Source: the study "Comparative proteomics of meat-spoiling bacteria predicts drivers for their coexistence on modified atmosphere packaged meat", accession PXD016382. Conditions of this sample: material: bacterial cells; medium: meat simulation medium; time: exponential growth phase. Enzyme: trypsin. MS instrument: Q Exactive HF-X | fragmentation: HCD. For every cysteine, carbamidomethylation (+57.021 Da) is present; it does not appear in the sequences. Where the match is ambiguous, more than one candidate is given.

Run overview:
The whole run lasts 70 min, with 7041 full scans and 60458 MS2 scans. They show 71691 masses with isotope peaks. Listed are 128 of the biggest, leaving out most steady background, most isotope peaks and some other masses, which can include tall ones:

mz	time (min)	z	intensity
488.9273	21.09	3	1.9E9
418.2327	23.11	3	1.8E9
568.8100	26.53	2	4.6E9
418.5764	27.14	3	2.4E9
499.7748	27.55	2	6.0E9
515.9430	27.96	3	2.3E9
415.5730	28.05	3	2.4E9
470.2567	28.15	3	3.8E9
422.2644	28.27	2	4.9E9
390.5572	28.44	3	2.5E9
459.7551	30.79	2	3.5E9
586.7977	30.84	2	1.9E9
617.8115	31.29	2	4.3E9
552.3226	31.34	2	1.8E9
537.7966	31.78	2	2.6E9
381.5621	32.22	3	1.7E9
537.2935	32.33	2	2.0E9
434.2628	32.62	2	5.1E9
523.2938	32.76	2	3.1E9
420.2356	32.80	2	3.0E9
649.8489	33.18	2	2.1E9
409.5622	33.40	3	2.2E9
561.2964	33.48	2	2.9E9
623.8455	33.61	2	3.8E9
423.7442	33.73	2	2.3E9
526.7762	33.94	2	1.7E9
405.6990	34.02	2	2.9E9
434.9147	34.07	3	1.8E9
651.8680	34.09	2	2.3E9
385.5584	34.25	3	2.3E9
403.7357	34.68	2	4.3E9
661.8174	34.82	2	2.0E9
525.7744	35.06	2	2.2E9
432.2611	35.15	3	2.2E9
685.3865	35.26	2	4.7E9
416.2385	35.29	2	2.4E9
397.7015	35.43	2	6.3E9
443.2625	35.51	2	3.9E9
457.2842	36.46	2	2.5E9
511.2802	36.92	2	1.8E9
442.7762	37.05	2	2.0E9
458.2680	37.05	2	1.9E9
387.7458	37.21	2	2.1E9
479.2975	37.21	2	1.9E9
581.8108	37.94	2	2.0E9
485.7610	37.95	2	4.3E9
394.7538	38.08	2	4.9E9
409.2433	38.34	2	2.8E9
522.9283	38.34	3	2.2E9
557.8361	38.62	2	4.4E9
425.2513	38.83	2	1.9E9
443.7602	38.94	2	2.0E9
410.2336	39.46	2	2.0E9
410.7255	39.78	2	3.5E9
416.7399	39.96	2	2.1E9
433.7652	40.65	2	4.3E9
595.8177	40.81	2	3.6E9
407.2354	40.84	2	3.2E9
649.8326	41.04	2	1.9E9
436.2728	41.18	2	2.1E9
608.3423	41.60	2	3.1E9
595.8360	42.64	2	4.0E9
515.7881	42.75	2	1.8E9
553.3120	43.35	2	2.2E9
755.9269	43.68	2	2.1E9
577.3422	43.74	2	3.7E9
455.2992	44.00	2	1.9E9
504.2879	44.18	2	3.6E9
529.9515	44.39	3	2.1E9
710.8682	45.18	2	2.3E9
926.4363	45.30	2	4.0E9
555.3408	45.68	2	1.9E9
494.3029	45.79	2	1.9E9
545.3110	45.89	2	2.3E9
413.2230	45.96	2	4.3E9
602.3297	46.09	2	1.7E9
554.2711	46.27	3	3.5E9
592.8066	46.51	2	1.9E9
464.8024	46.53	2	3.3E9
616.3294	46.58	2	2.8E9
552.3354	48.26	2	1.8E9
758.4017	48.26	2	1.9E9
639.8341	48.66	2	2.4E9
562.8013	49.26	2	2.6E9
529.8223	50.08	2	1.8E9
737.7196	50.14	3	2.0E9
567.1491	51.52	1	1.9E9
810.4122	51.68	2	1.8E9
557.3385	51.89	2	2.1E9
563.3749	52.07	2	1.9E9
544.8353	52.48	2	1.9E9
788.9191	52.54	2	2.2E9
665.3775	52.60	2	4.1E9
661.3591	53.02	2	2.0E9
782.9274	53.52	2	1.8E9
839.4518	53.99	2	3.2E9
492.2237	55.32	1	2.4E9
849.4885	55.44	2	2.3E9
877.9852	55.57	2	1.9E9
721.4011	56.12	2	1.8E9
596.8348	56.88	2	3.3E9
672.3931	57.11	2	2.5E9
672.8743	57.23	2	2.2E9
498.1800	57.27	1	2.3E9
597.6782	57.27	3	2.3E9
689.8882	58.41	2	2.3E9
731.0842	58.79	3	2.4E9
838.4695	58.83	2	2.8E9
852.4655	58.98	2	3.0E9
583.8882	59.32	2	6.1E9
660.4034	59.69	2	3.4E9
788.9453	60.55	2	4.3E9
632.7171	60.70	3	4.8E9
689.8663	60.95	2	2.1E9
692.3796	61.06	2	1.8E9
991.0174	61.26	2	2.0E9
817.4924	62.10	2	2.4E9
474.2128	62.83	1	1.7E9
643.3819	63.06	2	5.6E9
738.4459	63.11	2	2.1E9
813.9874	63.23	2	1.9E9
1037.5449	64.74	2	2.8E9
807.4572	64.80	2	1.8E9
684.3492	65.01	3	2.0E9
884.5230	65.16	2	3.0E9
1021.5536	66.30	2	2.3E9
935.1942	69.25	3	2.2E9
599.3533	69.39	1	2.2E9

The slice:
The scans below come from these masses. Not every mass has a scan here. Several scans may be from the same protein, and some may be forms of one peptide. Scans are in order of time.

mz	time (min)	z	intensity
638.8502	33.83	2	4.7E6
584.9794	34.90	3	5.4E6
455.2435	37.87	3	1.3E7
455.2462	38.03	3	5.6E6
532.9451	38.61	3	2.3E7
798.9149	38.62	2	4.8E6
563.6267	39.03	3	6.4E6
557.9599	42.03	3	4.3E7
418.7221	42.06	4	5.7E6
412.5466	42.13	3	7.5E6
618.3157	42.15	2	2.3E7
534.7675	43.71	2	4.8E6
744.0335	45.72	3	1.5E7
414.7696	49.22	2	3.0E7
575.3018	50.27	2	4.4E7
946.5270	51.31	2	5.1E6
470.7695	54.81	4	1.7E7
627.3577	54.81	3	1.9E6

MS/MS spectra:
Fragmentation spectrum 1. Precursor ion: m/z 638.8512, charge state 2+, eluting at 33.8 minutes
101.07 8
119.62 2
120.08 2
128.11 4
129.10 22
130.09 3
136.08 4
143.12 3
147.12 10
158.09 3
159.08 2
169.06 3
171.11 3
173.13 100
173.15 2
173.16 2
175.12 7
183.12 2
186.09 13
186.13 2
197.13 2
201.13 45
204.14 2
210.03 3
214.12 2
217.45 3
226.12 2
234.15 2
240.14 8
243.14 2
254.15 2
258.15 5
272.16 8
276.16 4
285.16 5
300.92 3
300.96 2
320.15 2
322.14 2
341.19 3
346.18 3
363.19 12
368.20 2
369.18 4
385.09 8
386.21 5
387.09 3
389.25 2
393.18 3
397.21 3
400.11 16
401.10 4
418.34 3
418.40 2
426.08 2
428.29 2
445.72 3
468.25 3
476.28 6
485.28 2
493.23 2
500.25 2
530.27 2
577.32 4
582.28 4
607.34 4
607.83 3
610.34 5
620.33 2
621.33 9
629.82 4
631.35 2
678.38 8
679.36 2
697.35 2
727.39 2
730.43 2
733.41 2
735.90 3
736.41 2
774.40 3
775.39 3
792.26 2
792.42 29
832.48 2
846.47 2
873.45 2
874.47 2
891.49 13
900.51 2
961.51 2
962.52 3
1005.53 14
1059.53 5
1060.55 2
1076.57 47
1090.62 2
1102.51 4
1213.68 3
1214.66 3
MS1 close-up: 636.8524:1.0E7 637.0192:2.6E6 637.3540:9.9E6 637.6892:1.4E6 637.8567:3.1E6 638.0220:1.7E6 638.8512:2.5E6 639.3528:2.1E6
Call: AVTNVNTTISEK (0.75)
What each peak is: 129.10 is y1-H2O, 130.09 is y1-NH3, 143.12 is a2, 147.12 is y1, 171.11 is b2, 254.15 is b3-H2O, 258.15 is y2-H2O, 272.16 is b3, 276.16 is y2, 363.19 is y3, 368.20 is b4-H2O, 369.18 is b4-NH3, 386.21 is b4, 468.25 is b5-NH3, 476.28 is y4, 485.28 is b5, 577.32 is y5, 678.38 is y6, 774.40 is y7-H2O, 775.39 is y7-NH3, 792.42 is y7, 874.47 is y8-NH3, 891.49 is y8, 1005.53 is y9

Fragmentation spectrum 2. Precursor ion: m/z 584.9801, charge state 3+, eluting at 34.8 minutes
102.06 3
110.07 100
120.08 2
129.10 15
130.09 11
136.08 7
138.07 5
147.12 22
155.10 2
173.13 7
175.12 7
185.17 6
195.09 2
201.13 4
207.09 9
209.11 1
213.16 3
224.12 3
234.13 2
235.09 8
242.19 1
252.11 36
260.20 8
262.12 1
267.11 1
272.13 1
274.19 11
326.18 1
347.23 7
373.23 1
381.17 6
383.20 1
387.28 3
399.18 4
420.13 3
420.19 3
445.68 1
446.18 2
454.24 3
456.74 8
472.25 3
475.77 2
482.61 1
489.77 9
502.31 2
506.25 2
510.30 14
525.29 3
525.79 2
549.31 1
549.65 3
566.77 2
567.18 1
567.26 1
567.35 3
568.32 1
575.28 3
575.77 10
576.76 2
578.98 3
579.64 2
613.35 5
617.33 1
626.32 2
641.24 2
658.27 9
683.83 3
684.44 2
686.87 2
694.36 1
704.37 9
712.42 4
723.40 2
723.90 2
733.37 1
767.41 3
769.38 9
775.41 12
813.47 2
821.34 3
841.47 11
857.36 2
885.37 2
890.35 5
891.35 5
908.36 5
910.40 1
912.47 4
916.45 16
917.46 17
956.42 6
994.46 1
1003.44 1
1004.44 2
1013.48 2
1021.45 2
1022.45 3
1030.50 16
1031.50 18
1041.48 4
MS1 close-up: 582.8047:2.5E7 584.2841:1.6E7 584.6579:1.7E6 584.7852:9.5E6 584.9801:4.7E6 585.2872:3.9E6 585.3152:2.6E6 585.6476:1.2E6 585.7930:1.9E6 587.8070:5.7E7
Call: RAGASLGVEHASDDVIR (0.99)
From: Ribonuclease M5 (rnmV, A0A1D2L0G5)
What each peak is: 102.06 is immonium E, 110.07 is immonium H, 175.12 is y1, 387.28 is y3, 456.74 is y8++, 489.77 is b10++, 502.31 is y4, 578.98 is p-H2O+++, 613.35 is b7, 617.33 is y5, 683.83 is b14++, 704.37 is y6, 712.42 is b8, 733.37 is b15++, 775.41 is y7, 813.47 is a9, 841.47 is b9, 912.47 is y8
Probable second peptide in the scan: HNFGSDYSLK/2 at m/z 584.28, with 147.12 is y1, 252.11 is b2, 260.20 is y2, 347.23 is y3, 399.18 is b3, 510.30 is y4, 658.27 is b6, 769.38 is y7, 821.34 is b7, 908.36 is b8, 916.45 is y8, 1030.50 is y9

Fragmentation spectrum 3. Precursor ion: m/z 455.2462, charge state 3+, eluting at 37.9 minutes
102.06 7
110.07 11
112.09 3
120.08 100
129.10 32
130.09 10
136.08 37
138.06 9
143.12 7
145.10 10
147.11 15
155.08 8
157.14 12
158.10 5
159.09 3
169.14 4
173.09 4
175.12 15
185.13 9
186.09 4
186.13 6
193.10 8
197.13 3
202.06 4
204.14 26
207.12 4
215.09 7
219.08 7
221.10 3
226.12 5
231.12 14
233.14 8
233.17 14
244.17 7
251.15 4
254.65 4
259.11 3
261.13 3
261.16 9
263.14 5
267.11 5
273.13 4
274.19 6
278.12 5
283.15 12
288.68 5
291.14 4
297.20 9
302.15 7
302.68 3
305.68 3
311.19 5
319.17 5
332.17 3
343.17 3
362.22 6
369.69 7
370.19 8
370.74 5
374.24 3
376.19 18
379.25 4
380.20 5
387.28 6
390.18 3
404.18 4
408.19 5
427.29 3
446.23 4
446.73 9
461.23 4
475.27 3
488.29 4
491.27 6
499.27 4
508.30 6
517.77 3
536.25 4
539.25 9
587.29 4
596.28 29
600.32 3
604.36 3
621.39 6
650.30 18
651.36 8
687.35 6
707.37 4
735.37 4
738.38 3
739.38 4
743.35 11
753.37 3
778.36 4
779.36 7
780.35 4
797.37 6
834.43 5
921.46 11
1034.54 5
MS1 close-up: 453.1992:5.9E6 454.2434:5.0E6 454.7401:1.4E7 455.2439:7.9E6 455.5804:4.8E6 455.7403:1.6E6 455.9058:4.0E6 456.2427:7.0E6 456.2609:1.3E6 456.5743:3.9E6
Call: KLHELFGYGDGK (0.99)
From: Mannose-6-phosphate isomerase (manA, A0A1D2LZA3)
What each peak is: 102.06 is immonium E, 110.07 is immonium H, 120.08 is immonium F, 129.10 is y1-H2O, 130.09 is y1-NH3, 136.08 is immonium Y, 147.11 is y1, 186.13 is y2-H2O, 204.14 is y2, 254.65 is b4++, 278.12 is int GYG, 302.68 is b5-NH3++, 311.19 is b5++, 319.17 is y3, 362.22 is b3-NH3, 376.19 is y4, 379.25 is b3, 380.20 is int LHE, 491.27 is b4-NH3, 508.30 is b4, 539.25 is y5, 596.28 is y6, 604.36 is b5-NH3, 621.39 is b5, 743.35 is y7
Probable second peptide in the scan: IAM[+15.9949]LSFSTHGSAK/3 at m/z 455.91, with 185.13 is b2, 332.17 is b3, 499.27 is y5, 600.32 is y6, 687.35 is y7, 834.43 is y8, 921.46 is y9, 1034.54 is y10

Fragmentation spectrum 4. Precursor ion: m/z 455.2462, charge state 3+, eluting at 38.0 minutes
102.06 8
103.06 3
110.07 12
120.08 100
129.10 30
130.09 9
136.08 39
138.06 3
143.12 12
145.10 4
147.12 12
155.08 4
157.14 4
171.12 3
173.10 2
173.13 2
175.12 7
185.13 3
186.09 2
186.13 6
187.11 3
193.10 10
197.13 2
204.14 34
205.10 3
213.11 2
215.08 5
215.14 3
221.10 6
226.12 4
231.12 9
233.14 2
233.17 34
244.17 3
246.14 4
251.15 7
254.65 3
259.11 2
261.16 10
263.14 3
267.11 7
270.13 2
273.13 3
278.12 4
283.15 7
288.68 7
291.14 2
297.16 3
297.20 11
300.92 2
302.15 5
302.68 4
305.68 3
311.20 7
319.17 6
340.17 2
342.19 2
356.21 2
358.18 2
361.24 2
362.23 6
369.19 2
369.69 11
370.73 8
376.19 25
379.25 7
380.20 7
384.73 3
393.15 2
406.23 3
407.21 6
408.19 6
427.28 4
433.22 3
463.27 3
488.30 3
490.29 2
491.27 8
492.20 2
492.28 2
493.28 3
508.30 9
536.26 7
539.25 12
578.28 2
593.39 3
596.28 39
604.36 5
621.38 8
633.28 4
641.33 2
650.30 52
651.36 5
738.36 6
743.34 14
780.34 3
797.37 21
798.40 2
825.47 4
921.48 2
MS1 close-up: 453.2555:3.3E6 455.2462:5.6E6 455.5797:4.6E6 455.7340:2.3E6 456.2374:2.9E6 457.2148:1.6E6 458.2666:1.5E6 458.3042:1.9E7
Same precursor as scan 3 and at about the same time. Shared peaks include scan 3's b5++, y1, y2, y3, y4, y5, y6 and y7.
Call: KLHELFGYGDGK (0.99)
From: Mannose-6-phosphate isomerase (manA, A0A1D2LZA3)
What each peak is: 102.06 is immonium E, 110.07 is immonium H, 120.08 is immonium F, 129.10 is y1-H2O, 130.09 is y1-NH3, 136.08 is immonium Y, 147.12 is y1, 186.13 is y2-H2O, 187.11 is y2-NH3, 193.10 is int GY-CO, 204.14 is y2, 205.10 is int FG, 221.10 is int GY, 233.17 is int LF-CO, 246.14 is b4-NH3++, 251.15 is int LH, 254.65 is b4++, 261.16 is int LF, 267.11 is int HE, 270.13 is y5++, 278.12 is int GYG, 302.68 is b5-NH3++, 311.20 is b5++, 319.17 is y3, 358.18 is y4-H2O, 361.24 is b3-H2O, 362.23 is b3-NH3, 376.19 is y4, 379.25 is b3, 380.20 is int LHE, 384.73 is b6++, 393.15 is int GYGD, 490.29 is b4-H2O, 491.27 is b4-NH3, 493.28 is int LHEL, 508.30 is b4, 539.25 is y5, 596.28 is y6, 604.36 is b5-NH3, 621.38 is b5, 743.34 is y7, 825.47 is b7

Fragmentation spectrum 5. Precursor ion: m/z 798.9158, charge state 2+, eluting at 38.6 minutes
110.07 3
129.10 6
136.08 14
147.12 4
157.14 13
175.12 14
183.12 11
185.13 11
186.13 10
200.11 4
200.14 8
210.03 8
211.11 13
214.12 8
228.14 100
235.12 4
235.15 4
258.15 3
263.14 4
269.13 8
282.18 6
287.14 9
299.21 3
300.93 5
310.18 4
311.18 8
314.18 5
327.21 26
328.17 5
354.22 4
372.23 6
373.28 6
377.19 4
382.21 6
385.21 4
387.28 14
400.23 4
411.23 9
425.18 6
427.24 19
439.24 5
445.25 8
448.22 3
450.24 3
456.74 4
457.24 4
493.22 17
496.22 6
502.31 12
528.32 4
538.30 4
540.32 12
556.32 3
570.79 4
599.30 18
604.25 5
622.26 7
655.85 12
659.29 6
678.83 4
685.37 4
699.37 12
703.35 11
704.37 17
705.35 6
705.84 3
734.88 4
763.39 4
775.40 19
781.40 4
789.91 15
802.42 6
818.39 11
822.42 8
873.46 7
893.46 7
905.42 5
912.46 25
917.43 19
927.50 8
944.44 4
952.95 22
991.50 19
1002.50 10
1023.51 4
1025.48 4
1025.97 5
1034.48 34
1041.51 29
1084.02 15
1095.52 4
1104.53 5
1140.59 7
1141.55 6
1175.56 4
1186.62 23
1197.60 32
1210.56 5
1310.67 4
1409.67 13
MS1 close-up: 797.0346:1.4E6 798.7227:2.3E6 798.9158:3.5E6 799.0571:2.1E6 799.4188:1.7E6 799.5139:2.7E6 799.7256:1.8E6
Relative to scan 2, the neutral mass is about 156.10 Da lighter. Shared peaks include scan 2's y1, y3, y4, y6, y7, y8 and y8++. Moved by the same mass: scan 2's b7 to 457.24 (b6 here), b8 to 556.32 (b7 here), b9 to 685.37 (b8 here).
Call: AGASLGVEHASDDVIR (0.99)
From: Ribonuclease M5 (rnmV, A0A1D2L0G5)
What each peak is: 110.07 is immonium H, 175.12 is y1, 200.11 is b3, 258.15 is int SLG, 269.13 is b4-H2O, 287.14 is b4, 372.23 is a5, 382.21 is b5-H2O, 387.28 is y3, 400.23 is b5, 425.18 is int EHAS, 439.24 is b6-H2O, 448.22 is y8-NH3++, 456.74 is y8++, 457.24 is b6, 502.31 is y4, 528.32 is a7, 538.30 is b7-H2O, 556.32 is b7, 570.79 is y10++, 599.30 is y11++, 655.85 is y12++, 685.37 is b8, 699.37 is y13++, 704.37 is y6, 734.88 is y14++, 763.39 is y15++, 775.40 is y7, 789.91 is p-H2O++, 822.42 is b9, 893.46 is b10, 912.46 is y8, 1023.51 is y9-H2O, 1041.51 is y9, 1095.52 is b12, 1140.59 is y10, 1197.60 is y11, 1210.56 is b13

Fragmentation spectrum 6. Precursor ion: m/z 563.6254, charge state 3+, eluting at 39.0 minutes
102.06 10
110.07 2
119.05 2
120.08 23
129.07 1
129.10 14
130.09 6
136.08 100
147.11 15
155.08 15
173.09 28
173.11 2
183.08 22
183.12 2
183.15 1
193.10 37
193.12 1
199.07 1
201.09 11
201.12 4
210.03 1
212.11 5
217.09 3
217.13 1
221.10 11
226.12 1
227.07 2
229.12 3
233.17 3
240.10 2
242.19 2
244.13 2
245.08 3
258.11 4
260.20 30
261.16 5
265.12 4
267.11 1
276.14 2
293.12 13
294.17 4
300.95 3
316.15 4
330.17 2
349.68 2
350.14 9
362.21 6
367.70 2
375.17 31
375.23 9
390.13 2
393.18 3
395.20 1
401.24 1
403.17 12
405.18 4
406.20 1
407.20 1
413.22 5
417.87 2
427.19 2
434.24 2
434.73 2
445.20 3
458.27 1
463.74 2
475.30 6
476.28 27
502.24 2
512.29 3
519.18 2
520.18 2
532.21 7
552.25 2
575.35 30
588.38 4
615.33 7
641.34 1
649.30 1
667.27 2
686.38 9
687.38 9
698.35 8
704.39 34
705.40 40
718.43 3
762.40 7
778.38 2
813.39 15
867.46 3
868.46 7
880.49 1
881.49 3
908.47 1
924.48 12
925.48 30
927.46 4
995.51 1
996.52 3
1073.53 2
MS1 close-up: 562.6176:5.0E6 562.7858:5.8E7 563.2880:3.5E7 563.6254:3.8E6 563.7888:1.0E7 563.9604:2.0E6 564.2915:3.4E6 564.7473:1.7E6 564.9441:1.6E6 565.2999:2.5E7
Call: M[+15.9949]KEPIFLDGEVHEK selected as M+1 (0.90)
From: Mannose-6-phosphate isomerase (manA, A0A1D2LZA3)
What each peak is: 102.06 is immonium E, 110.07 is immonium H, 120.08 is immonium F, 129.10 is y1-H2O, 130.09 is y1-NH3, 147.11 is y1, 276.14 is b2, 349.68 is y6++, 395.20 is y3-H2O, 405.18 is b3, 407.20 is y7++, 413.22 is y3, 463.74 is y8++, 502.24 is b4, 512.29 is y4, 615.33 is b5, 641.34 is y5, 698.35 is y6, 762.40 is b6, 813.39 is y7, 908.47 is y8-H2O, 1073.53 is y9

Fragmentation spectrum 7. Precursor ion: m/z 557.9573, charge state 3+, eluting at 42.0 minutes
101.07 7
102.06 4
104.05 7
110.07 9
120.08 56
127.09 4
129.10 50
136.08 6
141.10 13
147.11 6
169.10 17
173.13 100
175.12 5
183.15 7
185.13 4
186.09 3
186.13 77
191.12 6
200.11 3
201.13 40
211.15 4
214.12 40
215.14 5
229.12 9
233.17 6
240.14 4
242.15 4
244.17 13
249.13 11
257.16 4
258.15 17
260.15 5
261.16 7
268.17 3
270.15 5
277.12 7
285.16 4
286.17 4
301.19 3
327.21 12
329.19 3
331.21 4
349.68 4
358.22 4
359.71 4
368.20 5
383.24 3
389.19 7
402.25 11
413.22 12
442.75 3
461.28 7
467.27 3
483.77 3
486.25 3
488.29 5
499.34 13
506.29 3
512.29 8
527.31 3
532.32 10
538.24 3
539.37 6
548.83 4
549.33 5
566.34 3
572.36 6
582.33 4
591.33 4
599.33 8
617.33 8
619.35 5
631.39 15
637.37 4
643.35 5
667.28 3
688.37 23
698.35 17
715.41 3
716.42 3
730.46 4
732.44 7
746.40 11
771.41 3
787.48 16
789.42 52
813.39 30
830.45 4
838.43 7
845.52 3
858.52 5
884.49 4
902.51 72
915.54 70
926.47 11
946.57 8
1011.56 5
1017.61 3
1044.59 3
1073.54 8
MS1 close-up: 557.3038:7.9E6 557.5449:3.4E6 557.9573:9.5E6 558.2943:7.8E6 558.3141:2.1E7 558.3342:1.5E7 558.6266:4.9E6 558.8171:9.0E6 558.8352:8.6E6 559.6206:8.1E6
Call: MKEPIFLDGEVHEK (0.90)
From: Mannose-6-phosphate isomerase (manA, A0A1D2LZA3)
What each peak is: 102.06 is immonium E, 104.05 is immonium M, 110.07 is immonium H, 120.08 is immonium F, 129.10 is y1-H2O, 147.11 is y1, 186.09 is b3-H2O++, 258.15 is y2-H2O, 260.15 is b2, 349.68 is y6++, 389.19 is b3, 413.22 is y3, 512.29 is y4, 599.33 is b5, 698.35 is y6, 746.40 is b6, 813.39 is y7, 926.47 is y8, 1073.54 is y9
Probable second peptide in the scan: NVLTAEEIAR/2 at m/z 558.31, with 175.12 is y1, 214.12 is b2, 327.21 is b3, 488.29 is y4, 617.33 is y5, 688.37 is y6, 789.42 is y7, 902.51 is y8

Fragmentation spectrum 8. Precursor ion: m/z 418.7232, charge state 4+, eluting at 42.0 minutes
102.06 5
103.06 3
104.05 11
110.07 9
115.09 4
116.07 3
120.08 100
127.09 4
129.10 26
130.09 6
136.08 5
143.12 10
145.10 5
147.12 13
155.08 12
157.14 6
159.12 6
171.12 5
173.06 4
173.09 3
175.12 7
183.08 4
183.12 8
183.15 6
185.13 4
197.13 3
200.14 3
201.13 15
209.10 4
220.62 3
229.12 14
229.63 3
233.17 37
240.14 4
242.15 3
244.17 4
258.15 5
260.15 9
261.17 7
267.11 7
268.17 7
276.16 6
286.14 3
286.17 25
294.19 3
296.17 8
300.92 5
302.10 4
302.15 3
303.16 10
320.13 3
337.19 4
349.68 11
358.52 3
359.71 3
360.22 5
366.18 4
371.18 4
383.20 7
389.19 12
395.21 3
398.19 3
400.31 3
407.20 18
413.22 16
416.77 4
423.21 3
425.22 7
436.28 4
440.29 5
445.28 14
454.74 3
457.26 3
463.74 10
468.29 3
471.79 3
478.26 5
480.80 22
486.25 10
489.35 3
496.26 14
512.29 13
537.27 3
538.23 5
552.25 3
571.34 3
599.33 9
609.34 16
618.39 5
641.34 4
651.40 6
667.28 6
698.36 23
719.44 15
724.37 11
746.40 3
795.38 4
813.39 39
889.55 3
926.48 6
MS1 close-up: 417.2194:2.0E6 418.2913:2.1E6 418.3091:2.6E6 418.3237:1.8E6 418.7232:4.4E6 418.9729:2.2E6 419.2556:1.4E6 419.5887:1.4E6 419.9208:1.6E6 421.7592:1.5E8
Same neutral mass as scan 7, at another charge and at about the same time. Recurring here: scan 7's b6, y1, y3, y4, y6, y6++, y7 and y8.
Call: MKEPIFLDGEVHEK (0.99)
From: Mannose-6-phosphate isomerase (manA, A0A1D2LZA3)
What each peak is: 102.06 is immonium E, 104.05 is immonium M, 110.07 is immonium H, 120.08 is immonium F, 129.10 is y1-H2O, 130.09 is y1-NH3, 147.12 is y1, 173.06 is int DG, 201.13 is int LD-CO, 229.12 is int LD, 233.17 is int IF-CO, 258.15 is y2-H2O, 260.15 is b2, 261.17 is int IF, 267.11 is int HE, 276.16 is y2, 286.14 is int LDG, 302.10 is int DGE, 349.68 is y6++, 358.52 is y9+++, 366.18 is int EVH, 371.18 is b3-H2O, 389.19 is b3, 395.21 is y3-H2O, 398.19 is y7-H2O++, 407.20 is y7++, 413.22 is y3, 423.21 is int GEVH, 454.74 is y8-H2O++, 463.74 is y8++, 468.29 is int KEPI, 486.25 is b4, 512.29 is y4, 537.27 is y9++, 571.34 is a5, 599.33 is b5, 641.34 is y5, 698.36 is y6, 746.40 is b6, 795.38 is y7-H2O, 813.39 is y7, 926.48 is y8

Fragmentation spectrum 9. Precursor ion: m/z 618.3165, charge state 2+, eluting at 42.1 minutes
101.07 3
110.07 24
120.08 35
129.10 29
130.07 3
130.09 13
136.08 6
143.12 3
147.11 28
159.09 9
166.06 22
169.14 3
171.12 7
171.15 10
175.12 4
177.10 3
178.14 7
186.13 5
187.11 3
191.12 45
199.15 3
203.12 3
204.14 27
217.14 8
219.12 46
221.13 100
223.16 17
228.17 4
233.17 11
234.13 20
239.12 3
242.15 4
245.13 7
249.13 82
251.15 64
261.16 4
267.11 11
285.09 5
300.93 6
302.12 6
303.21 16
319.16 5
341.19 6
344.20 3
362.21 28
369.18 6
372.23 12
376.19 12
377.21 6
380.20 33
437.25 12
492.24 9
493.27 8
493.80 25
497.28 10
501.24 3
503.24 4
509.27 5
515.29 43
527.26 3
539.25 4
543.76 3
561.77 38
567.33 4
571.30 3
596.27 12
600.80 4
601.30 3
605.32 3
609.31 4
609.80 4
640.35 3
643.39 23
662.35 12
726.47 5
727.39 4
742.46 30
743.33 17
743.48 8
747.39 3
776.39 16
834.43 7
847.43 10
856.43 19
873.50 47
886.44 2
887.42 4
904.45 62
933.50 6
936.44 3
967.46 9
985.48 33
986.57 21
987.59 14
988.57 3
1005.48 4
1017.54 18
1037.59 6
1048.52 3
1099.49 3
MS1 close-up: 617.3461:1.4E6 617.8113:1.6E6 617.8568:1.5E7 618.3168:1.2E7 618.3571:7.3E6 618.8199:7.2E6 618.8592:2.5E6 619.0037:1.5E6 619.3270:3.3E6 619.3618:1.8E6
Against scan 3, the neutral mass is about 128.10 Da lighter. Shared peaks include scan 3's y1, y2, y3, y4 and y5. Moved by the same mass: that scan's b3 to 251.15 (b2 here), b4 to 380.20 (b3 here).
Call: LHELFGYGDGK (0.99)
From: Mannose-6-phosphate isomerase (manA, A0A1D2LZA3)
What each peak is: 110.07 is immonium H, 120.08 is immonium F, 129.10 is y1-H2O, 130.09 is y1-NH3, 136.08 is immonium Y, 147.11 is y1, 186.13 is y2-H2O, 187.11 is y2-NH3, 204.14 is y2, 223.16 is a2, 251.15 is b2, 319.16 is y3, 376.19 is y4, 380.20 is b3, 527.26 is int HELF, 539.25 is y5, 561.77 is y10++, 609.31 is p-H2O++, 609.80 is p-NH3++, 640.35 is b5, 856.43 is y8, 967.46 is y9-H2O, 985.48 is y9
Probable second peptide in the scan: AFIGANGIDTEK/2 at m/z 618.33, with 219.12 is b2, 377.21 is y3, 492.24 is y4, 605.32 is y5, 662.35 is y6, 776.39 is y7, 847.43 is y8, 904.45 is y9, 1017.54 is y10

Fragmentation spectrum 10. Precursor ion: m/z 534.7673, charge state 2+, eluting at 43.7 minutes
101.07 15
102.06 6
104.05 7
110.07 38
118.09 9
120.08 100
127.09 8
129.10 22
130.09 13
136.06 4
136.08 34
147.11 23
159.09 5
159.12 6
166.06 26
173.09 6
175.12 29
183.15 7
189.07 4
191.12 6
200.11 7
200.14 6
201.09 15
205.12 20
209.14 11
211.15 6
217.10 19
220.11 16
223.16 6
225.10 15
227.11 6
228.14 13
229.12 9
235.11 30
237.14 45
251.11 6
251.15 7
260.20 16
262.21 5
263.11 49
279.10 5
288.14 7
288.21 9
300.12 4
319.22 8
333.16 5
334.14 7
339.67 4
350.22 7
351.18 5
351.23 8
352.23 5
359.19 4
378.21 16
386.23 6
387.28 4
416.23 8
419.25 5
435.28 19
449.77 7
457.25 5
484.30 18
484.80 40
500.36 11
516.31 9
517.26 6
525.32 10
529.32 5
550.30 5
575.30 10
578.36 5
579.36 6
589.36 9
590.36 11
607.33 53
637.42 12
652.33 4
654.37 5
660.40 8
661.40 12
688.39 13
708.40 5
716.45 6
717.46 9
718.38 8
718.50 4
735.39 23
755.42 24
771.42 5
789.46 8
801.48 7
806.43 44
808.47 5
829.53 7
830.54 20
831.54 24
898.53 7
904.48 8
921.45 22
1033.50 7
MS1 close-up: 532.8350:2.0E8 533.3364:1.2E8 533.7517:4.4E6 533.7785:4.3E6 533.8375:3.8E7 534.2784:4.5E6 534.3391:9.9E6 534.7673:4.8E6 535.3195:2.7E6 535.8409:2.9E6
Call: FDAQGDFIR (0.99)
From: Deoxyribodipyrimidine photo-lyase (CNY62_02955, A0A1D2L5Q7)
What each peak is: 101.07 is immonium Q, 120.08 is immonium F, 175.12 is y1, 235.11 is a2, 263.11 is b2, 288.21 is y2, 334.14 is b3, 359.19 is y6-H2O++, 435.28 is y3, 607.33 is y5, 735.39 is y6, 806.43 is y7, 921.45 is y8

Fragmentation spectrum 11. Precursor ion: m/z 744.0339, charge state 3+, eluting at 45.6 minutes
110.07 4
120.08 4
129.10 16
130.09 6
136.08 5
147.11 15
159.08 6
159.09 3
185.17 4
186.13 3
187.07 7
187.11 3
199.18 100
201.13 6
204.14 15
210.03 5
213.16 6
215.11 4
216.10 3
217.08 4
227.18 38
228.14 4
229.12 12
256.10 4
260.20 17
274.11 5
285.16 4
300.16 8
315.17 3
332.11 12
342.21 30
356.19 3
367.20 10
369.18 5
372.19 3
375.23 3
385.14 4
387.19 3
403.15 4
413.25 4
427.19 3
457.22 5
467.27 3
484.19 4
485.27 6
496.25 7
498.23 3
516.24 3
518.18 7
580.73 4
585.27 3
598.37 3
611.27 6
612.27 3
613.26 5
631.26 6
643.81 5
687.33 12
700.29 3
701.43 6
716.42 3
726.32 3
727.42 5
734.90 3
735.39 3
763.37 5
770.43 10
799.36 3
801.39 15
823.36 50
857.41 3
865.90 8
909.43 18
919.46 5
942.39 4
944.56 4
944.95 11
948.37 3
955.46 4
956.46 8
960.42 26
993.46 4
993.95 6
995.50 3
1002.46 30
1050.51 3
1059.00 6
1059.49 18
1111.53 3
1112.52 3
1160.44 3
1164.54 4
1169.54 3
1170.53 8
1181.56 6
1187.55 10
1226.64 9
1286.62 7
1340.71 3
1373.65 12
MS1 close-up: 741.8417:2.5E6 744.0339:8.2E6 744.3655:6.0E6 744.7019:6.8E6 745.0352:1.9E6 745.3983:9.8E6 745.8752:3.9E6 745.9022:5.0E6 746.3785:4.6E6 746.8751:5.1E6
Call: ILDASEDLSVQVHPDDEYGK (0.99)
From: Mannose-6-phosphate isomerase (manA, A0A1D2LZA3)
What each peak is: 110.07 is immonium H, 129.10 is y1-H2O, 130.09 is y1-NH3, 136.08 is immonium Y, 147.11 is y1, 159.08 is int AS, 186.13 is y2-H2O, 187.07 is int DA, 187.11 is y2-NH3, 199.18 is a2, 201.13 is int LS, 204.14 is y2, 217.08 is int SE, 227.18 is b2, 228.14 is int VQ, 229.12 is int LD, 256.10 is int DAS-H2O, 274.11 is int DAS, 300.16 is int LDA, 315.17 is int SVQ, 332.11 is int SED, 342.21 is b3, 367.20 is y3, 387.19 is int LDAS, 403.15 is int DASE, 413.25 is b4, 496.25 is y4, 585.27 is y10-H2O++, 611.27 is y5, 643.81 is y11++, 687.33 is y12++, 801.39 is y14++, 823.36 is y7, 865.90 is y15++, 909.43 is y16++, 944.95 is y17++, 960.42 is y8, 993.46 is y18-H2O++, 993.95 is y18-NH3++, 1002.46 is y18++, 1059.00 is y19++, 1059.49 is y9, 1169.54 is y10-H2O, 1170.53 is y10-NH3, 1187.55 is y10, 1286.62 is y11, 1373.65 is y12

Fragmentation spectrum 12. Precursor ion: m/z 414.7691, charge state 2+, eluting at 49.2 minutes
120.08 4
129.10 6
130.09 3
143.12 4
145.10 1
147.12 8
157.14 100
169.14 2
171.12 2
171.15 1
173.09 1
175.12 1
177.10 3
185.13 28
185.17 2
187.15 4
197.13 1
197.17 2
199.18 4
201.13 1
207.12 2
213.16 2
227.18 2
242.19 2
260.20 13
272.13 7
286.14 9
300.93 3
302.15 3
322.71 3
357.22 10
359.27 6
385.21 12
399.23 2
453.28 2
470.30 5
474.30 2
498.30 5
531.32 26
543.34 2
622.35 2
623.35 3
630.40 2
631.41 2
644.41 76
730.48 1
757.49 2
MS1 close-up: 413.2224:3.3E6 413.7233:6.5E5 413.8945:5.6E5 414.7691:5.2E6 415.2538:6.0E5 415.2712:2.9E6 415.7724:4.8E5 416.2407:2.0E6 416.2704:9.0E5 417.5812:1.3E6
Call: AILGDVLK (0.99)
From: Ribonuclease M5 (rnmV, A0A1D2L0G5)
What each peak is: 129.10 is y1-H2O, 130.09 is y1-NH3, 143.12 is int LG-CO, 147.12 is y1, 157.14 is a2, 171.12 is int LG, 185.13 is b2, 185.17 is int VL-CO, 199.18 is int IL-CO, 213.16 is int VL, 227.18 is int IL, 242.19 is y2-H2O, 260.20 is y2, 272.13 is int GDV, 286.14 is int LGD, 322.71 is y6++, 359.27 is y3, 385.21 is int LGDV, 399.23 is int ILGD, 474.30 is y4, 531.32 is y5, 644.41 is y6, 757.49 is y7

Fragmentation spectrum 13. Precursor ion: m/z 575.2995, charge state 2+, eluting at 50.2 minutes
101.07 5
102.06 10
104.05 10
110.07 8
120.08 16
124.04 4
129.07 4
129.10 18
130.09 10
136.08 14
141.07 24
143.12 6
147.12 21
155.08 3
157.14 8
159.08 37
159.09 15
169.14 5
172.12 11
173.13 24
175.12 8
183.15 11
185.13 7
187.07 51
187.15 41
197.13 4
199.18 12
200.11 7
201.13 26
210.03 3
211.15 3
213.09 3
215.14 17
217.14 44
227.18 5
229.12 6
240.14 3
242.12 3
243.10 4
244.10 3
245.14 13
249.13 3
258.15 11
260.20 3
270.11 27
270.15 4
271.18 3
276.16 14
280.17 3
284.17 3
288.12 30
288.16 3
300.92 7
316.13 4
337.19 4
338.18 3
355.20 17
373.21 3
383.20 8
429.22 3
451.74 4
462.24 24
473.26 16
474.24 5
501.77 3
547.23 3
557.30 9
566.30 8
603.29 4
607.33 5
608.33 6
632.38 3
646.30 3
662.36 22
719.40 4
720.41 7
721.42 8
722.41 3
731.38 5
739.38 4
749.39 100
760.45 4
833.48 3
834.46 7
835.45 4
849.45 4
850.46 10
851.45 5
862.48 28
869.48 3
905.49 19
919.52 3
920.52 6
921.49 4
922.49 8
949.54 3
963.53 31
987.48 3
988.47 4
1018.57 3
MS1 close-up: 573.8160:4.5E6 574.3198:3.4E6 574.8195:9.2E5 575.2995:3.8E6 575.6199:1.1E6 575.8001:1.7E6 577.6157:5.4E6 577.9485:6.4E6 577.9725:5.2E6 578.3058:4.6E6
Call: GETLSSLWEK (0.99)
From: Mannose-6-phosphate isomerase (manA, A0A1D2LZA3)
What each peak is: 102.06 is immonium E, 129.10 is y1-H2O, 130.09 is y1-NH3, 147.12 is y1, 159.08 is a2, 159.09 is immonium W, 173.13 is int LS-CO, 187.07 is b2, 187.15 is int TL-CO, 197.13 is int TL-H2O, 201.13 is int LS, 215.14 is int TL, 258.15 is y2-H2O, 270.11 is b3-H2O, 270.15 is int LSS-H2O, 276.16 is y2, 288.12 is b3, 288.16 is int LSS, 316.13 is int WE, 383.20 is b4-H2O, 429.22 is int LWE, 462.24 is y3, 473.26 is y8-H2O++, 474.24 is int SSLW, 566.30 is p-H2O++, 662.36 is y5, 731.38 is y6-H2O, 749.39 is y6, 862.48 is y7, 963.53 is y8

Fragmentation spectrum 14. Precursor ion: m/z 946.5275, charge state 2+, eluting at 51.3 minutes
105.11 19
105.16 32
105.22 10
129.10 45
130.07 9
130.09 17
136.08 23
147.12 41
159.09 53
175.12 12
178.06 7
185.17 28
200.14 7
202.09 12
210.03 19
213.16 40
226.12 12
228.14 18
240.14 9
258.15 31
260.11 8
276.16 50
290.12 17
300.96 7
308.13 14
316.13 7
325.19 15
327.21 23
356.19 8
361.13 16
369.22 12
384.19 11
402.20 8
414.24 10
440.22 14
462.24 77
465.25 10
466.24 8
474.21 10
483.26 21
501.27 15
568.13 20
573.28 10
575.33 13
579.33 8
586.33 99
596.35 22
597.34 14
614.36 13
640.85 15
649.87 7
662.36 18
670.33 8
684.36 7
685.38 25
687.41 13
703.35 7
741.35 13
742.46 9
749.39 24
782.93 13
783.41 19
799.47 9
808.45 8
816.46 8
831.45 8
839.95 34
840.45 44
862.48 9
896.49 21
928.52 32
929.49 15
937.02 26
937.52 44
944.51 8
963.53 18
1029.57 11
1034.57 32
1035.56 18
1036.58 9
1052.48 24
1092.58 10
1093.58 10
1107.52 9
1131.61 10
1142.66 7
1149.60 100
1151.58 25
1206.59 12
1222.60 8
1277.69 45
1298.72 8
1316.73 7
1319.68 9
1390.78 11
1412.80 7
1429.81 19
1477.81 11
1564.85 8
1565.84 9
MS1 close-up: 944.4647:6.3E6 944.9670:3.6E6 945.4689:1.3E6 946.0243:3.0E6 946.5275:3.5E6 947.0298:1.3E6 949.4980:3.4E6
Call: VLNSSLKGETLSSLWEK selected as M+1 (0.99)
From: Mannose-6-phosphate isomerase (manA, A0A1D2LZA3)
What each peak is: 129.10 is y1-H2O, 130.09 is y1-NH3, 147.12 is y1, 159.09 is immonium W, 185.17 is a2, 200.14 is int LN-CO, 202.09 is int NS, 213.16 is b2, 228.14 is int LN, 258.15 is y2-H2O, 276.16 is y2, 316.13 is int WE, 327.21 is b3, 402.20 is int LNSS, 414.24 is b4, 462.24 is y3, 483.26 is b5-H2O, 501.27 is b5, 575.33 is y4, 596.35 is b6-H2O, 597.34 is b6-NH3, 614.36 is b6, 649.87 is b13-H2O++, 662.36 is y5, 742.46 is b7, 749.39 is y6, 782.93 is y14++, 799.47 is b8, 808.45 is b15++, 831.45 is y15-NH3++, 839.95 is y15++, 840.45 is y15++ isotope, 862.48 is y7, 896.49 is y16++, 928.52 is b9, 937.02 is p-H2O++, 937.52 is p-NH3++, 963.53 is y8, 1029.57 is b10, 1092.58 is y9, 1093.58 is y9 isotope, 1142.66 is b11, 1149.60 is y10, 1277.69 is y11, 1298.72 is b13-H2O, 1316.73 is b13, 1390.78 is y12, 1412.80 is b14-NH3, 1429.81 is b14, 1477.81 is y13, 1564.85 is y14

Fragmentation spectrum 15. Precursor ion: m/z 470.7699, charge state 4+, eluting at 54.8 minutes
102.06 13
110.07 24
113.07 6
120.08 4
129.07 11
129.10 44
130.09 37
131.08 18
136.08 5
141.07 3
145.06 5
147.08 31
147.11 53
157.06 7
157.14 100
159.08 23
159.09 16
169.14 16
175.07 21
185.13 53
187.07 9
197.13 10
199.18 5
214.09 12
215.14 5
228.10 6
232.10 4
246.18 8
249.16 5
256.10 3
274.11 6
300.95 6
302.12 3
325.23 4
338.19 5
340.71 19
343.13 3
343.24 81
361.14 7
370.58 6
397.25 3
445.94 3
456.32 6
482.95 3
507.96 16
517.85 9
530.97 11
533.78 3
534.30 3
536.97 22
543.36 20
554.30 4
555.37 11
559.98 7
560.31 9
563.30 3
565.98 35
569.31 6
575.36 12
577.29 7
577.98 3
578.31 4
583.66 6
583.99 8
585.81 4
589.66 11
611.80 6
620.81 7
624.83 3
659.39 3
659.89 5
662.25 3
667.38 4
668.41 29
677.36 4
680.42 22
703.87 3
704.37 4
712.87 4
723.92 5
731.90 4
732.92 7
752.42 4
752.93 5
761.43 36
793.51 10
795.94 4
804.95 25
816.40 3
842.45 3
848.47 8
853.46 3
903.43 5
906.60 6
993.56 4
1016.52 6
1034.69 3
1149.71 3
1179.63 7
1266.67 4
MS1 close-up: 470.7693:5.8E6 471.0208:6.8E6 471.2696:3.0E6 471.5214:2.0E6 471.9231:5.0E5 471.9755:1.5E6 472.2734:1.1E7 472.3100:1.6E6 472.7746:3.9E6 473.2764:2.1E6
Call: LASSGEWDKLLHSIPVK (0.99)
From: Mannose-6-phosphate isomerase (manA, A0A1D2LZA3)
What each peak is: 102.06 is immonium E, 110.07 is immonium H, 129.10 is y1-H2O, 130.09 is y1-NH3, 131.08 is int AS-CO, 141.07 is int AS-H2O, 145.06 is int SG, 147.08 is int SS-CO, 147.11 is y1, 157.06 is int SS-H2O, 157.14 is a2, 159.08 is int AS, 159.09 is immonium W, 169.14 is int PV-CO, 175.07 is int SS, 185.13 is b2, 187.07 is int GE, 197.13 is int PV, 214.09 is int SSG-H2O, 232.10 is int SSG, 246.18 is y2, 256.10 is int SGE-H2O, 274.11 is int SGE, 302.12 is int WD, 325.23 is y3-H2O, 338.19 is int LHS, 340.71 is y6++, 343.24 is y3, 361.14 is int SSGE, 397.25 is y7++, 445.94 is y11+++, 456.32 is y4, 507.96 is y13+++, 517.85 is y9++, 536.97 is y14+++, 543.36 is y5, 565.98 is y15+++, 575.36 is y10++, 589.66 is y16+++, 659.89 is y11-NH3++, 668.41 is y11++, 680.42 is y6, 703.87 is b13-H2O++, 704.37 is b13-H2O++ isotope, 712.87 is b13++, 723.92 is y12-H2O++, 732.92 is y12++, 752.93 is y13-NH3++, 761.43 is y13++, 793.51 is y7, 795.94 is y14-H2O++, 804.95 is y14++, 848.47 is y15++, 906.60 is y8, 1034.69 is y9, 1149.71 is y10

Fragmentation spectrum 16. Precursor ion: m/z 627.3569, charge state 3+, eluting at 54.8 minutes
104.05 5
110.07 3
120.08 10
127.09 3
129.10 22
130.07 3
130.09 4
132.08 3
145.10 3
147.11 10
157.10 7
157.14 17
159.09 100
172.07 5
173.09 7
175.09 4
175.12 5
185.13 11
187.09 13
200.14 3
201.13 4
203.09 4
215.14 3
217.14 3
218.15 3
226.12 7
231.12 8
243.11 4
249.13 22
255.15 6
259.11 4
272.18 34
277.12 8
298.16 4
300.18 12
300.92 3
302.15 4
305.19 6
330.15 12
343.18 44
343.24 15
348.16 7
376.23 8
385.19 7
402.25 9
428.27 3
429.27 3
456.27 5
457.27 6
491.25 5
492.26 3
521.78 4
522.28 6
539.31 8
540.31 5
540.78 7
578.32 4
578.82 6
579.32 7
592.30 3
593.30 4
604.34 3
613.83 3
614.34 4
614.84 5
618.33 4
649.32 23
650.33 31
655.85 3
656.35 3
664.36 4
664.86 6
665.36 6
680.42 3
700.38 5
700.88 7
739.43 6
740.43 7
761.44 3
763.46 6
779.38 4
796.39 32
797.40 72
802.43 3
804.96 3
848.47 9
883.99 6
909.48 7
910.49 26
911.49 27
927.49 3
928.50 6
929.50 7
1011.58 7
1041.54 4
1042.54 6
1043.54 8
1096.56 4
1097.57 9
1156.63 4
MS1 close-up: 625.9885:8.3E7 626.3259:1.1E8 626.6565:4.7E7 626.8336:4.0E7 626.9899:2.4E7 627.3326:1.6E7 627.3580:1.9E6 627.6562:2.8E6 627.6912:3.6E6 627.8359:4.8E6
The same neutral mass as scan 15, in a different charge state and at about the same time. Shared peaks include scan 15's b2, y1, y3, y6, y13++, y14++ and y15++.
Call: LASSGEWDKLLHSIPVK (0.90)
From: Mannose-6-phosphate isomerase (manA, A0A1D2LZA3)
What each peak is: 110.07 is immonium H, 129.10 is y1-H2O, 130.09 is y1-NH3, 147.11 is y1, 157.14 is a2, 159.09 is immonium W, 185.13 is b2, 272.18 is y5++, 343.24 is y3, 680.42 is y6, 761.44 is y13++, 804.96 is y14++, 848.47 is y15++, 883.99 is y16++
Probable second peptide in the scan: EFAMATALNGMSLHGGLR/3 at m/z 625.99, with 175.12 is y1, 277.12 is b2, 348.16 is b3, 402.25 is y4, 539.31 is y5, 739.43 is y7, 927.49 is y9, 1041.54 is y10

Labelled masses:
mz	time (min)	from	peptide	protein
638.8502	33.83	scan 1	AVTNVNTTISEK (uncertain)	-
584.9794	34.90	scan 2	RAGASLGVEHASDDVIR	rnmV
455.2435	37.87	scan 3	KLHELFGYGDGK	manA
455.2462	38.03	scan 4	KLHELFGYGDGK	manA
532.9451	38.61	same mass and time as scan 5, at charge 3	AGASLGVEHASDDVIR	rnmV
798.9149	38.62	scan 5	AGASLGVEHASDDVIR	rnmV
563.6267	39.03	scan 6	M[+15.9949]KEPIFLDGEVHEK selected as M+1	manA
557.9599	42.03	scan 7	MKEPIFLDGEVHEK	manA
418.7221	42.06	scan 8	MKEPIFLDGEVHEK	manA
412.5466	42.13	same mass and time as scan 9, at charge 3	LHELFGYGDGK	manA
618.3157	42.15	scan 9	LHELFGYGDGK	manA
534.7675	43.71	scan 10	FDAQGDFIR	Deoxyribodipyrimidine photo-lyase (A0A1D2L5Q7)
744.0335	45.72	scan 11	ILDASEDLSVQVHPDDEYGK	manA
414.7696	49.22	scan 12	AILGDVLK	rnmV
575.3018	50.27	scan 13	GETLSSLWEK	manA
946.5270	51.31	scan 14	VLNSSLKGETLSSLWEK selected as M+1	manA
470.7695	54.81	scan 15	LASSGEWDKLLHSIPVK	manA
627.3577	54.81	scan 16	LASSGEWDKLLHSIPVK	manA

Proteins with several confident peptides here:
- Scans 2, 5 and 12: 3 peptides of Ribonuclease M5 (rnmV, A0A1D2L0G5). These scans cover residues 89-105 and 144-151 of its 187 residues.
- Scans 3, 4, 6, 7, 8, 9, 11, 13, 14, 15 and 16: 7 peptides of Mannose-6-phosphate isomerase (manA, A0A1D2LZA3). These scans cover residues 1-14, 20-31, 50-66, 85-104 and 142-158 of its 320 residues.